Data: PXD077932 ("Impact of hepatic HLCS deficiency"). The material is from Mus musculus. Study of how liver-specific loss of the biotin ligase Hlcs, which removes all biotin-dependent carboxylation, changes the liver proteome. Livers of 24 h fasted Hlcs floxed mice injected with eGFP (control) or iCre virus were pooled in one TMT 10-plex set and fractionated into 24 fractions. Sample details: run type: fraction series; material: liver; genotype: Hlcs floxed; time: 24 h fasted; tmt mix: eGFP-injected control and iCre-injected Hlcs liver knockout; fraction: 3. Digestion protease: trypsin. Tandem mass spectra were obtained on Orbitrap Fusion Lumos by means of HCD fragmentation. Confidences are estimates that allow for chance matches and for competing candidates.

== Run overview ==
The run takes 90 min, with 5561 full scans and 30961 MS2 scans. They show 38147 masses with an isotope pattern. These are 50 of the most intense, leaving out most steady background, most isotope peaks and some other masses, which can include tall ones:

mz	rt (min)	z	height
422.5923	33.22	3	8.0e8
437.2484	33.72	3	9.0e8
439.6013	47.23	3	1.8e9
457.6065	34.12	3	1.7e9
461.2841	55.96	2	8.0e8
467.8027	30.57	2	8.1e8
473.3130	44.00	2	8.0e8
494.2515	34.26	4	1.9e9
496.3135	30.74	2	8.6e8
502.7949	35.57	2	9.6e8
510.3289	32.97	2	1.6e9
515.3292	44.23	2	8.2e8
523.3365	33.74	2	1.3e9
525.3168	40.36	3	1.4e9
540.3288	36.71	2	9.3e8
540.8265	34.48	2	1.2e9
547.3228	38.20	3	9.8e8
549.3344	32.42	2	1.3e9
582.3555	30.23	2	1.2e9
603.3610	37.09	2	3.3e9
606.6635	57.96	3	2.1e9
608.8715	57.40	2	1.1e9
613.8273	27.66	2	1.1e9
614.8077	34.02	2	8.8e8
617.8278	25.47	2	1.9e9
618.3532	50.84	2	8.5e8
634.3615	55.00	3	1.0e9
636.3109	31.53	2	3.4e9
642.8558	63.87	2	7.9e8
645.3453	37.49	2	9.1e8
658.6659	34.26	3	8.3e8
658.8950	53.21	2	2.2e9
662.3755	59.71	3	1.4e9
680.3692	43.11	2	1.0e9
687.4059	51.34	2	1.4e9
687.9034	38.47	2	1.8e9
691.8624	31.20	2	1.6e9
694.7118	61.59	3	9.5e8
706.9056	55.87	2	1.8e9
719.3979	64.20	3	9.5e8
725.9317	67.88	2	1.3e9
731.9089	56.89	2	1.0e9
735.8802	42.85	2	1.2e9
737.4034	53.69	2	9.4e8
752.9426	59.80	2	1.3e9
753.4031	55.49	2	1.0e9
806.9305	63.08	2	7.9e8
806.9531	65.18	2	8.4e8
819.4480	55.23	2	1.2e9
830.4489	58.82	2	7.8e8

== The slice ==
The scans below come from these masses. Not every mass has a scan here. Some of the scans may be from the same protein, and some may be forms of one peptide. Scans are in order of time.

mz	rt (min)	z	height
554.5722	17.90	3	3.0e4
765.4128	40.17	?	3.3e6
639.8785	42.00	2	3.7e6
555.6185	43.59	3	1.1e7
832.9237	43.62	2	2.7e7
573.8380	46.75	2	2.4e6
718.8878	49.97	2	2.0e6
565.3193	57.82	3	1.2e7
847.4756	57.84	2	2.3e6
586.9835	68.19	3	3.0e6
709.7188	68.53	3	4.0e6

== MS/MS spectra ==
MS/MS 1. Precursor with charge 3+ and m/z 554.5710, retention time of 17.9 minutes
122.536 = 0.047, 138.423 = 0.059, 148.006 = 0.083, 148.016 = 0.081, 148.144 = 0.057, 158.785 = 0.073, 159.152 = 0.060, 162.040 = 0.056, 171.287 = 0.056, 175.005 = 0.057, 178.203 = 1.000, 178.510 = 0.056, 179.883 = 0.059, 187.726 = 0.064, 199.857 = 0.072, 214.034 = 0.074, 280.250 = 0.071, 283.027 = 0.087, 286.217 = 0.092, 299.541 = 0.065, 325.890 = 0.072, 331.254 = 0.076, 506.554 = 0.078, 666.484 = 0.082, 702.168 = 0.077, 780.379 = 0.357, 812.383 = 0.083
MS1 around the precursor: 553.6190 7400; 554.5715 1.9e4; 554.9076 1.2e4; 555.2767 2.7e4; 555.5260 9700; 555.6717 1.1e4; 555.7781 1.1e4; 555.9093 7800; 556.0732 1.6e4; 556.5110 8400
Peptide call: unidentified

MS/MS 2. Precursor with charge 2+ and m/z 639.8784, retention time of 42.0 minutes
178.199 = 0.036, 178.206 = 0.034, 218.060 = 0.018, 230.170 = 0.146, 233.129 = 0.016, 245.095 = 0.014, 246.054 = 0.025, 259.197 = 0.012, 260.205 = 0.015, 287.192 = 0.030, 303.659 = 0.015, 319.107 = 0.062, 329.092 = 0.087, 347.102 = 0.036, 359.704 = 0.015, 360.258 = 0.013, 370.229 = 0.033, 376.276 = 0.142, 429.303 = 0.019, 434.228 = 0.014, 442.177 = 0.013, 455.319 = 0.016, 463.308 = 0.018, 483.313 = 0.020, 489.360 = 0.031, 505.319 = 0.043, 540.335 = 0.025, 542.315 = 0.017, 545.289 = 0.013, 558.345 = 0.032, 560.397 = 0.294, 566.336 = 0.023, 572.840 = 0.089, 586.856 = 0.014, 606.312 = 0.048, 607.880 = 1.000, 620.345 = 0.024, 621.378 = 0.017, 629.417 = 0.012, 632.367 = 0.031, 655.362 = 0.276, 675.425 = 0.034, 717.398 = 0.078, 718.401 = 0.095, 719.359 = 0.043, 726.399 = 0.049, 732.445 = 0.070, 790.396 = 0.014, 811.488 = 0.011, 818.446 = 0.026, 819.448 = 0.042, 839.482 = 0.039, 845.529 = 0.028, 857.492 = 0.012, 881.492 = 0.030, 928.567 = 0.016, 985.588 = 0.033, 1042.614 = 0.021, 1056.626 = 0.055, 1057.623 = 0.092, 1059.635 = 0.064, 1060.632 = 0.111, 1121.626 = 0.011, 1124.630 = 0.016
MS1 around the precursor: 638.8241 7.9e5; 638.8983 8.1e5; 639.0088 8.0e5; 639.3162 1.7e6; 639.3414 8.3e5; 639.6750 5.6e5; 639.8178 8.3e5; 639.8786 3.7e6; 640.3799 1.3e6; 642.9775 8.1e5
Peptide call: [TMT6plex]-GM[Oxidation]LGN[Deamidated]AIK[TMT6plex] [0.99]
Source protein: Phospholipid hydroperoxide glutathione peroxidase GPX4 (Gpx4, O70325)
Assigned peaks: 607.880 p-CH4SO++ | 560.397 y3+ | 655.362 b5-CH4SO+ | 230.170 intact tag | 376.276 y1+ | 732.445 y5+ | 726.399 b6-CH4SO+ | 719.359 b5+ | 839.482 b7-CH4SO+ | 675.425 y4+ | 370.229 b2-CH4SO+ | 489.360 y2+ | 287.192 b1+ | 845.529 y6+ | 540.335 b4-CH4SO+ | 483.313 b3-CH4SO+ | 928.567 y7-CH4SO+ | 790.396 b6+ | 434.228 b2+ | 259.197 a1+

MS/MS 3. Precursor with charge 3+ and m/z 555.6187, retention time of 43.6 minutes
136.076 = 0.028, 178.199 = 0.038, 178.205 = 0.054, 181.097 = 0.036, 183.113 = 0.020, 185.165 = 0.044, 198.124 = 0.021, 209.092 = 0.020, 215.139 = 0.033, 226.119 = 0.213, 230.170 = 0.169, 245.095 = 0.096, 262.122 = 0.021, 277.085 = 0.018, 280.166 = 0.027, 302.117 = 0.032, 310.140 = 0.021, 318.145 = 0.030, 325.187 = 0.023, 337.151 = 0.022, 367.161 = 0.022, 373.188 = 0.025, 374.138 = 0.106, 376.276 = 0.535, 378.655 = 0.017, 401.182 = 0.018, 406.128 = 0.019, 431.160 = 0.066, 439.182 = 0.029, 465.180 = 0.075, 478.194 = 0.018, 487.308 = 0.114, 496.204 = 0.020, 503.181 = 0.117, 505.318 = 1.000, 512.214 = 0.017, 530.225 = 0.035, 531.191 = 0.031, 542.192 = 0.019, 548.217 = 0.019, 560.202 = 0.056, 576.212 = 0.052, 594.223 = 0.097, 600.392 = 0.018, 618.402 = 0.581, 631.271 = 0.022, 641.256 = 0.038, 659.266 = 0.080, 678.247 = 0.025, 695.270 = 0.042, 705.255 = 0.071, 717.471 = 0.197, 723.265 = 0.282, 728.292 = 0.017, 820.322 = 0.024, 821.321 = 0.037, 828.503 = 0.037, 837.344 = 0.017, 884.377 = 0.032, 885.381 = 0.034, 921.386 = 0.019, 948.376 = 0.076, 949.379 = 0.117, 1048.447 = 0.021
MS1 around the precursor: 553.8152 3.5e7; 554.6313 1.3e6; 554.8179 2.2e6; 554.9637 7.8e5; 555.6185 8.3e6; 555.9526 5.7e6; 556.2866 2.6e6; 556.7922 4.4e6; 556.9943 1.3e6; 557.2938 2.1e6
Peptide call: YGPM[Oxidation]EEPQVIEK[TMT6plex] [0.98]
Source protein: Phospholipid hydroperoxide glutathione peroxidase GPX4 (Gpx4, O70325)
Assigned peaks: 505.318 y2+ | 618.402 y3+ | 376.276 y1+ | 723.265 b6+ | 226.119 internal-PQ | 717.471 y4+ | 230.170 intact tag | 503.181 internal-PM[Oxidation]EE | 487.308 y2-H2O+ | 374.138 internal-PM[Oxidation]E | 594.223 b5+ | 245.095 internal-PM[Oxidation] | 659.266 b6-CH4SO+ | 948.376 b8+ | 465.180 b4+ | 705.255 b6-H2O+ | 431.160 internal-GPM[Oxidation]E | 576.212 b5-H2O+ | 695.270 a6+ | 828.503 y5-NH3+ | 530.225 b5-CH4SO+ | 885.381 b8-CH4SO+ isotope | 302.117 internal-GPM[Oxidation] | 884.377 b8-CH4SO+ | 318.145 b3+ | 136.076 imm(Y) | 820.322 b7+ | 325.187 internal-PQV | 198.124 internal-PQ-CO | 406.128 internal-M[Oxidation]EE | 600.392 y3-H2O+ | 401.182 b4-CH4SO+ | 277.085 internal-M[Oxidation]E | 728.292 internal-PM[Oxidation]EEPQ

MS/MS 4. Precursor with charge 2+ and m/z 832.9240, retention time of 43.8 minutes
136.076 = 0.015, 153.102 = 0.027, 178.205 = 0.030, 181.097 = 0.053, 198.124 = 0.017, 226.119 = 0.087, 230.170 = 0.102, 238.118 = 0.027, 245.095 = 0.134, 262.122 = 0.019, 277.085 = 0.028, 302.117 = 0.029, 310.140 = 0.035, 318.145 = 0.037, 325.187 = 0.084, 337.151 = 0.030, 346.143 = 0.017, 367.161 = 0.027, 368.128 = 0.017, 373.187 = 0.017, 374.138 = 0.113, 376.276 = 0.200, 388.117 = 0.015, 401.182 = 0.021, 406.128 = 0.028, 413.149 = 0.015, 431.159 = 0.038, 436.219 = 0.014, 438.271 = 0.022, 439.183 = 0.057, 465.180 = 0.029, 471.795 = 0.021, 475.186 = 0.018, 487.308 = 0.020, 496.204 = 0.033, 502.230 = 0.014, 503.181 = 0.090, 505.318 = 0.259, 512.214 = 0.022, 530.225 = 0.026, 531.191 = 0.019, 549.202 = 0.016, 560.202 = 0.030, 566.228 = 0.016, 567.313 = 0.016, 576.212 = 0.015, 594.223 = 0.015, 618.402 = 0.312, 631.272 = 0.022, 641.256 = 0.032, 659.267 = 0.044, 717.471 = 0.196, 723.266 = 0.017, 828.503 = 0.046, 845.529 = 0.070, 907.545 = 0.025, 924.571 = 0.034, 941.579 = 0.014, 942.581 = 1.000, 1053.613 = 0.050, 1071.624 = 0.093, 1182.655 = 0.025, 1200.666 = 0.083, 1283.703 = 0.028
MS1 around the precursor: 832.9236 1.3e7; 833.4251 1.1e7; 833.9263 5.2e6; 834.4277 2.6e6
The same neutral mass as scan 3, at another charge and at about the same time. The peaks in common include that scan's b3+, b4+, b5+, b6+, y1+, y2+, y3+ and y4+.
Peptide call: YGPM[Oxidation]EEPQVIEK[TMT6plex] [0.98]
Source protein: Phospholipid hydroperoxide glutathione peroxidase GPX4 (Gpx4, O70325)
Assigned peaks: 942.581 y6+ | 618.402 y3+ | 505.318 y2+ | 376.276 y1+ | 717.471 y4+ | 245.095 internal-PM[Oxidation] | 374.138 internal-PM[Oxidation]E | 230.170 intact tag | 1071.624 y7+ | 503.181 internal-PM[Oxidation]EE | 226.119 internal-PQ | 325.187 internal-PQV | 1200.666 y8+ | 845.529 y5+ | 1053.613 y7-H2O+ | 828.503 y5-NH3+ | 659.267 b6-CH4SO+ | 431.159 internal-GPM[Oxidation]E | 318.145 b3+ | 924.571 y6-H2O+ | 302.117 internal-GPM[Oxidation] | 465.180 b4+ | 277.085 internal-M[Oxidation]E | 1283.703 y9-CH4SO+ | 406.128 internal-M[Oxidation]EE | 530.225 b5-CH4SO+ | 1182.655 y8-H2O+ | 438.271 internal-PQVI | 471.795 y6++ | 401.182 b4-CH4SO+ | 487.308 y2-H2O+ | 198.124 internal-PQ-CO | 723.266 b6+ | 567.313 internal-PQVIE | 566.228 a5+ | 594.223 b5+ | 136.076 imm(Y) | 388.117 internal-M[Oxidation]EE-H2O | 576.212 b5-H2O+

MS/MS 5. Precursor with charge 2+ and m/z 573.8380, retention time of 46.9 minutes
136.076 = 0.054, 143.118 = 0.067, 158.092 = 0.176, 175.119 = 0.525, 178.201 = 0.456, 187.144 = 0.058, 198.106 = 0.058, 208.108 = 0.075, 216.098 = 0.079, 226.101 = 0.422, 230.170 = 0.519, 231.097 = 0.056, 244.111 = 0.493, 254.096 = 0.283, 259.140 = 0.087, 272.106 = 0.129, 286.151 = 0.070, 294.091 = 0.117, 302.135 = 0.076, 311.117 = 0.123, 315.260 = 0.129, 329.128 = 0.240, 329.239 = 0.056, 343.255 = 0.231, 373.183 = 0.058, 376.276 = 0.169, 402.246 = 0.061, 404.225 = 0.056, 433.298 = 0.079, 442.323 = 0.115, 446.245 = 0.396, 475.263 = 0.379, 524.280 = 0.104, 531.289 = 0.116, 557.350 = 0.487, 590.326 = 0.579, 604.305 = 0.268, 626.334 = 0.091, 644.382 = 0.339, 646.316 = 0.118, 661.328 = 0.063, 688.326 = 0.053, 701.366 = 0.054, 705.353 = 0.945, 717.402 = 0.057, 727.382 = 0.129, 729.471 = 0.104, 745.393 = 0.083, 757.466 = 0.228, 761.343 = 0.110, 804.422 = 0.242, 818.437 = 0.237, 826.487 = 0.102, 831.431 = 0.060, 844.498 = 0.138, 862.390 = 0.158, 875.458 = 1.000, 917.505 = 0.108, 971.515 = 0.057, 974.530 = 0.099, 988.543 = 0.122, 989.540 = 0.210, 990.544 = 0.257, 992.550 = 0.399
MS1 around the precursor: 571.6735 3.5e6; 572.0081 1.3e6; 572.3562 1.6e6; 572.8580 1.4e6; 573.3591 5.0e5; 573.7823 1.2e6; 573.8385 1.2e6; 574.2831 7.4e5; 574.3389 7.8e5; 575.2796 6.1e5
Peptide call: [TMT6plex]-LVDSLSQR [0.99]
Source protein: Septin-9 (Septin9, Q80UG5)
Assigned peaks: 705.353 y6+ | 590.326 y5+ | 175.119 y1+ | 230.170 intact tag | 557.350 b3+ | 644.382 b4+ | 804.422 y7+ | 343.255 b1+ | 757.466 b5+ | 158.092 y1-NH3+ | 844.498 b6+ | 315.260 a1+ | 442.323 b2+ | 729.471 a5+ | 826.487 b6-H2O+ | 302.135 internal-VDS | 286.151 y2-NH3+ | 373.183 y3-NH3+ | 688.326 y6-NH3+
Looks chimeric with: [TMT6plex]-TDPTTLTDDEINR (3+, m/z 573.96): 402.246 y3+ | 446.245 b2+ | 531.289 y4+ | 646.316 y5+ | 745.393 b5+ | 761.343 y6+ | 862.390 y7+

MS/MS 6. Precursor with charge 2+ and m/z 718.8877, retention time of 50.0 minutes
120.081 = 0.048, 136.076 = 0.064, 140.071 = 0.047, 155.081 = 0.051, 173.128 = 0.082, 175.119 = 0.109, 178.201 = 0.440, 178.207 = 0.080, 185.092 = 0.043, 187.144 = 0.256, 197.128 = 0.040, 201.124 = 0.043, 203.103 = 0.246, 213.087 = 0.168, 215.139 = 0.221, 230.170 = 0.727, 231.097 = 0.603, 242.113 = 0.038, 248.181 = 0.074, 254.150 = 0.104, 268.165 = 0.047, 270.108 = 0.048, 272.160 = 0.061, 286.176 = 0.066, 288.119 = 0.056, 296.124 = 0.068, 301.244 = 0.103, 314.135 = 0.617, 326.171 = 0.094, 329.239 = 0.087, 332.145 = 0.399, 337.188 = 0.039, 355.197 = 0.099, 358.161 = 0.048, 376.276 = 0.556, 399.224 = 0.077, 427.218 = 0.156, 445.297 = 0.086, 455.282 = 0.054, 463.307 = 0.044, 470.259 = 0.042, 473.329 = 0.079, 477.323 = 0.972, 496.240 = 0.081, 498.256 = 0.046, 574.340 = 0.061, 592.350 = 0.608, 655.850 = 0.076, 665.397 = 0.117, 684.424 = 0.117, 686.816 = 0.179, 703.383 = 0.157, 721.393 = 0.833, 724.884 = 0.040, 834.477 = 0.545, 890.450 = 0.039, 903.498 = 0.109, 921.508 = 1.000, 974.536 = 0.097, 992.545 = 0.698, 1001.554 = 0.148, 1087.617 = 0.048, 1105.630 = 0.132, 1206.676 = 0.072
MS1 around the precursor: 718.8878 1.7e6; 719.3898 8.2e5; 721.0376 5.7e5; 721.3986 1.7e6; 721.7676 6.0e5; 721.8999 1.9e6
Peptide call: TETLASLEDTK[TMT6plex] [0.99]
Source protein: CAP-Gly domain-containing linker protein 1 (Clip1, Q922J3)
Assigned peaks: 921.508 y6+ | 477.323 y2+ | 721.393 y4+ | 230.170 intact tag | 992.545 y7+ | 314.135 b3-H2O+ | 592.350 y3+ | 231.097 b2+ | 376.276 y1+ | 834.477 y5+ | 332.145 b3+ | 187.144 internal-TL-CO | 203.103 a2+ | 215.139 internal-TL | 213.087 b2-H2O+ | 703.383 y4-H2O+ | 427.218 b4-H2O+ | 1105.630 y8+ | 903.498 y6-H2O+ | 254.150 internal-LAS-H2O | 974.536 y7-H2O+ | 173.128 internal-SL-CO | 1206.676 y9+ | 286.176 internal-TLA | 574.340 y3-H2O+ | 272.160 internal-LAS | 358.161 internal-LED | 1087.617 y8-H2O+ | 268.165 internal-TLA-H2O | 498.256 b5-H2O+ | 201.124 internal-SL | 197.128 internal-TL-H2O

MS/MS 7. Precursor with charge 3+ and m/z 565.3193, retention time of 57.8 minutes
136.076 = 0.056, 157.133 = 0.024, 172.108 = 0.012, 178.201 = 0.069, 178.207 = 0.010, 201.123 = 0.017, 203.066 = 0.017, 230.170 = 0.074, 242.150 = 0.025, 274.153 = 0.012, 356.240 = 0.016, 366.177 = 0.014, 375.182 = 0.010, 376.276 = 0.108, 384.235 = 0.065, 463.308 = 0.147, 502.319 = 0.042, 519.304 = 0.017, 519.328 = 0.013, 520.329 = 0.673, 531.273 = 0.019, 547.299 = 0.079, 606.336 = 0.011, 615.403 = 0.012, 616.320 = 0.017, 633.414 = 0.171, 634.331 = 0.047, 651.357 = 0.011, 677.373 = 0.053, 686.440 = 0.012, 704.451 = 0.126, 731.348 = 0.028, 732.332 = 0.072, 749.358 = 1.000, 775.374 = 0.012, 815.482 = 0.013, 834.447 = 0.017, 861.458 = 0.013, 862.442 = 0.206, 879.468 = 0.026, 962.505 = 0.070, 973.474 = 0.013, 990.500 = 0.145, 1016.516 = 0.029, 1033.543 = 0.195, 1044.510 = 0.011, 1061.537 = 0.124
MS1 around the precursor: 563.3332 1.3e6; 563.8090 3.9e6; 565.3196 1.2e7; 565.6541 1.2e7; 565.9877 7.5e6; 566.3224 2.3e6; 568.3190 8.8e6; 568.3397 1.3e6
Peptide call: RNLYSDLQALGSK[TMT6plex] [0.99]
Source protein: All-trans-retinol 13,14-reductase (Retsat, Q64FW2)
Assigned peaks: 749.358 b6+ | 520.329 y3+ | 862.442 b7+ | 1033.543 a9+ | 633.414 y4+ | 463.308 y2+ | 990.500 b8+ | 704.451 y5+ | 1061.537 b9+ | 376.276 y1+ | 547.299 b4+ | 230.170 intact tag | 732.332 b6-NH3+ | 962.505 a8+ | 384.235 b3+ | 136.076 imm(Y) | 634.331 b5+ | 502.319 y3-H2O+ | 731.348 b6-H2O+ | 242.150 internal-LQ | 531.273 b9++ | 203.066 internal-SD | 834.447 a7+ | 616.320 b11++ | 519.304 a4+ | 356.240 a3+ | 366.177 b6-H2O++ | 973.474 b8-NH3+ | 815.482 y6-NH3+ | 686.440 y5-H2O+ | 615.403 y4-H2O+ | 274.153 b4++ | 1044.510 b9-NH3+ | 606.336 a5+ | 375.182 b6++

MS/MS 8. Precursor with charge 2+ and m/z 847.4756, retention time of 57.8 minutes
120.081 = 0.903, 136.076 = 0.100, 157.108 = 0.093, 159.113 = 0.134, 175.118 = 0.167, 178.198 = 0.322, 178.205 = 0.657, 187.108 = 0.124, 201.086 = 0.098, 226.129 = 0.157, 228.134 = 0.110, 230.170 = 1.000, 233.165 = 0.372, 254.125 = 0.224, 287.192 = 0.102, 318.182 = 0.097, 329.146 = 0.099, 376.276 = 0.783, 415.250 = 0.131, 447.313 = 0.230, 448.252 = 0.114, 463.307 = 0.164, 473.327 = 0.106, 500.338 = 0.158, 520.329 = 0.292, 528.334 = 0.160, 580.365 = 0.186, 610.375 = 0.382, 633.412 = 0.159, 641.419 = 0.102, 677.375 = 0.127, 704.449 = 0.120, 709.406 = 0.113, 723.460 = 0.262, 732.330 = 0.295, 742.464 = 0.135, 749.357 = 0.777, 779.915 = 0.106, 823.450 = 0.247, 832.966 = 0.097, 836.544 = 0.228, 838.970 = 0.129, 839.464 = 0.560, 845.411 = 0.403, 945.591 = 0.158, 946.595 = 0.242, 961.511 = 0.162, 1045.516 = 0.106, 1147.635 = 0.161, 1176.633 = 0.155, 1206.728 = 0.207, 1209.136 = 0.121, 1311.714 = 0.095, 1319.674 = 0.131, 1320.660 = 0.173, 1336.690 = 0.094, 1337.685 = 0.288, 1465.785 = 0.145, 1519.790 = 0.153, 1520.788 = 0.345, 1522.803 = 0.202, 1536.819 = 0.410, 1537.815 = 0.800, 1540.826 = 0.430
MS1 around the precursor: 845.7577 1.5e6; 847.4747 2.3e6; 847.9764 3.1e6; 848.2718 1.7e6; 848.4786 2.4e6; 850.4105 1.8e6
The same neutral mass as scan 7, at another charge and at about the same time. Shared peaks include scan 7's b6+, y1+, y2+, y3+, y4+ and y5+.
Peptide call: RNLYSDLQALGSK[TMT6plex] [0.99]
Source protein: All-trans-retinol 13,14-reductase (Retsat, Q64FW2)
Assigned peaks: 230.170 intact tag | 376.276 y1+ | 749.357 b6+ | 845.411 b7-NH3+ | 732.330 b6-NH3+ | 520.329 y3+ | 254.125 b2-NH3+ | 463.307 y2+ | 633.412 y4+ | 945.591 y7+ | 704.449 y5+ | 136.076 imm(Y)

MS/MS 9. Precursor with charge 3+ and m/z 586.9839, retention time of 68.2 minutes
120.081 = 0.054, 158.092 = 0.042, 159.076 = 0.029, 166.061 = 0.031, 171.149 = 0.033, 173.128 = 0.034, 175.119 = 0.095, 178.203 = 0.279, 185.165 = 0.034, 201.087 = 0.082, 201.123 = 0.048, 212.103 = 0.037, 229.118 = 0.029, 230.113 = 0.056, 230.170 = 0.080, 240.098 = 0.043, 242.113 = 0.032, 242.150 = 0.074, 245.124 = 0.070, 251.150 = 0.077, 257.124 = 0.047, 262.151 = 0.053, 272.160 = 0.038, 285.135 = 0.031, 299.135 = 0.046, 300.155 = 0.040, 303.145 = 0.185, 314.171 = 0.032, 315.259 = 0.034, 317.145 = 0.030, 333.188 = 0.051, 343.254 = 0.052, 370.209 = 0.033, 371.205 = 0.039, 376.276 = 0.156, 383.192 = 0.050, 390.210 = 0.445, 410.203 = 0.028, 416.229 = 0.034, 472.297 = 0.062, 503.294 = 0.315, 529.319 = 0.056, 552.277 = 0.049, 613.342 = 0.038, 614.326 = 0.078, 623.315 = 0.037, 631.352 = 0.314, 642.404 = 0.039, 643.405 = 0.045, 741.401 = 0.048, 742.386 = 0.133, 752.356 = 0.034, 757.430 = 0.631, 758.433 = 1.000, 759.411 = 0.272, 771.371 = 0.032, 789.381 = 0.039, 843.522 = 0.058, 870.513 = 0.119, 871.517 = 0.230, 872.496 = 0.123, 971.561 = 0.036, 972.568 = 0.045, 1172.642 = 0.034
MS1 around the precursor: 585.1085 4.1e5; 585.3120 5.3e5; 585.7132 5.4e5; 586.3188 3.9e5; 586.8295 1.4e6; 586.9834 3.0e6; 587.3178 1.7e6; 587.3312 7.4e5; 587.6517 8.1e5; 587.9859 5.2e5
Peptide call: ASTQSLAEVLQQLGASR [0.99]
Source protein: All-trans-retinol 13,14-reductase (Retsat, Q64FW2)
Assigned peaks: 390.210 y4+ | 503.294 y5+ | 631.352 y6+ | 759.411 y7+ | 742.386 y7-NH3+ | 872.496 y8+ | 175.119 y1+ | 614.326 y6-NH3+ | 242.150 internal-LGA | 245.124 y2-NH3+ | 262.151 y2+ | 333.188 y3+ | 741.401 y7-H2O+ | 299.135 internal-STQ-H2O | 158.092 y1-NH3+ | 300.155 internal-AEV | 371.205 y7-H2O++ | 613.342 y6-H2O+ | 272.160 internal-SLA | 971.561 y9+ | 370.209 internal-LQQ | 314.171 internal-LAE | 242.113 b3-H2O+ | 317.145 internal-STQ | 159.076 b2+

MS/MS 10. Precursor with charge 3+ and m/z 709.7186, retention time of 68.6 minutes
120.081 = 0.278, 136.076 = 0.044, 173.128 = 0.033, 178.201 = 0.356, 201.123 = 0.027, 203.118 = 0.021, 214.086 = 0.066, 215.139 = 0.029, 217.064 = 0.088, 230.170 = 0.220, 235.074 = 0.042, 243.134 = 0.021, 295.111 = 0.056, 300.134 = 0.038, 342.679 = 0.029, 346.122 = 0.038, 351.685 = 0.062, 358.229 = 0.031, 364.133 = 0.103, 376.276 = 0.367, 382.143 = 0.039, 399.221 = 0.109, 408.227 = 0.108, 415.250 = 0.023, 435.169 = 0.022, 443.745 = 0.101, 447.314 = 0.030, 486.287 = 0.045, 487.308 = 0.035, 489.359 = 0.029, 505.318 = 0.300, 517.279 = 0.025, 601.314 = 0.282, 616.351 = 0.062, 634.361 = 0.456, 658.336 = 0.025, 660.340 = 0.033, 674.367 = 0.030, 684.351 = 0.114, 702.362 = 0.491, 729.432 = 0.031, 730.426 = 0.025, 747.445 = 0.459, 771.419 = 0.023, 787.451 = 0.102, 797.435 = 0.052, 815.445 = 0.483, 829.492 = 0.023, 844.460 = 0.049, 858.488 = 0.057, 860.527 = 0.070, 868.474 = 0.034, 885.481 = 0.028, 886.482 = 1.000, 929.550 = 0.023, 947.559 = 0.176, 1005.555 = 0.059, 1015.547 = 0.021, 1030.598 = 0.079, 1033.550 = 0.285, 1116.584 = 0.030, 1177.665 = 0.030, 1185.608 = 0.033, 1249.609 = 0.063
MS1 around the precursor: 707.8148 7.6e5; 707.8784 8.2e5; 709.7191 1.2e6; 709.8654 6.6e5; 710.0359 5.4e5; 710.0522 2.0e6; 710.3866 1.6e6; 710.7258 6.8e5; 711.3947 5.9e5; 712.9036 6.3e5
Peptide call: [TMT6plex]-QGADTLAFM[Oxidation]SLLEEK[TMT6plex] [0.99]
Source protein: Metaxin-1 (Mtx1, P47802)
Assigned peaks: 886.482 b7+ | 702.362 b5+ | 815.445 b6+ | 747.445 y4+ | 634.361 y3+ | 376.276 y1+ | 505.318 y2+ | 1033.550 b8+ | 601.314 b4+ | 120.081 imm(F) | 230.170 intact tag | 947.559 y6+ | 684.351 b5-H2O+ | 364.133 internal-FM[Oxidation]S-H2O | 787.451 a6+ | 217.064 internal-M[Oxidation]S-H2O | 1030.598 y7-CH4SO+ | 860.527 y5+ | 1249.609 b10-H2O+ | 616.351 y3-H2O+ | 1005.555 a8+ | 858.488 a7+ | 295.111 internal-FM[Oxidation] | 797.435 b6-H2O+ | 486.287 b3+ | 235.074 internal-M[Oxidation]S | 382.143 internal-FM[Oxidation]S | 487.308 y2-H2O+ | 868.474 b7-H2O+ | 173.128 internal-SL-CO | 358.229 b1+ | 729.432 y4-H2O+ | 674.367 a5+ | 1116.584 b9-CH4SO+ | 1177.665 y8-CH4SO+ | 215.139 internal-TL | 201.123 internal-SL | 415.250 b2+ | 929.550 y6-H2O+ | 243.134 internal-LE | 1015.547 b8-H2O+

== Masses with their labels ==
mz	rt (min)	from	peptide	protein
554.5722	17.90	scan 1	not assigned	-
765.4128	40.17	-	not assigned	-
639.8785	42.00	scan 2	[TMT6plex]-GM[Oxidation]LGN[Deamidated]AIK[TMT6plex]	Gpx4
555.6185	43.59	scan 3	YGPM[Oxidation]EEPQVIEK[TMT6plex]	Gpx4
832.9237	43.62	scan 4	YGPM[Oxidation]EEPQVIEK[TMT6plex]	Gpx4
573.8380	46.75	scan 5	[TMT6plex]-LVDSLSQR	Septin9
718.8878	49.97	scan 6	TETLASLEDTK[TMT6plex]	Clip1
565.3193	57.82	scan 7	RNLYSDLQALGSK[TMT6plex]	Retsat
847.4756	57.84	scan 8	RNLYSDLQALGSK[TMT6plex]	Retsat
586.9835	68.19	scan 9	ASTQSLAEVLQQLGASR	Retsat
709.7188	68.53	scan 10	[TMT6plex]-QGADTLAFM[Oxidation]SLLEEK[TMT6plex]	Mtx1

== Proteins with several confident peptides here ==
- Scans 2, 3 and 4: 2 peptides of Phospholipid hydroperoxide glutathione peroxidase GPX4 (Gpx4, O70325). These scans cover residues 155-162 and 180-191 of its 197 residues.
- Scans 7, 8 and 9: 2 peptides of All-trans-retinol 13,14-reductase (Retsat, Q64FW2). These scans cover residues 236-252 and 589-601 of its 609 residues.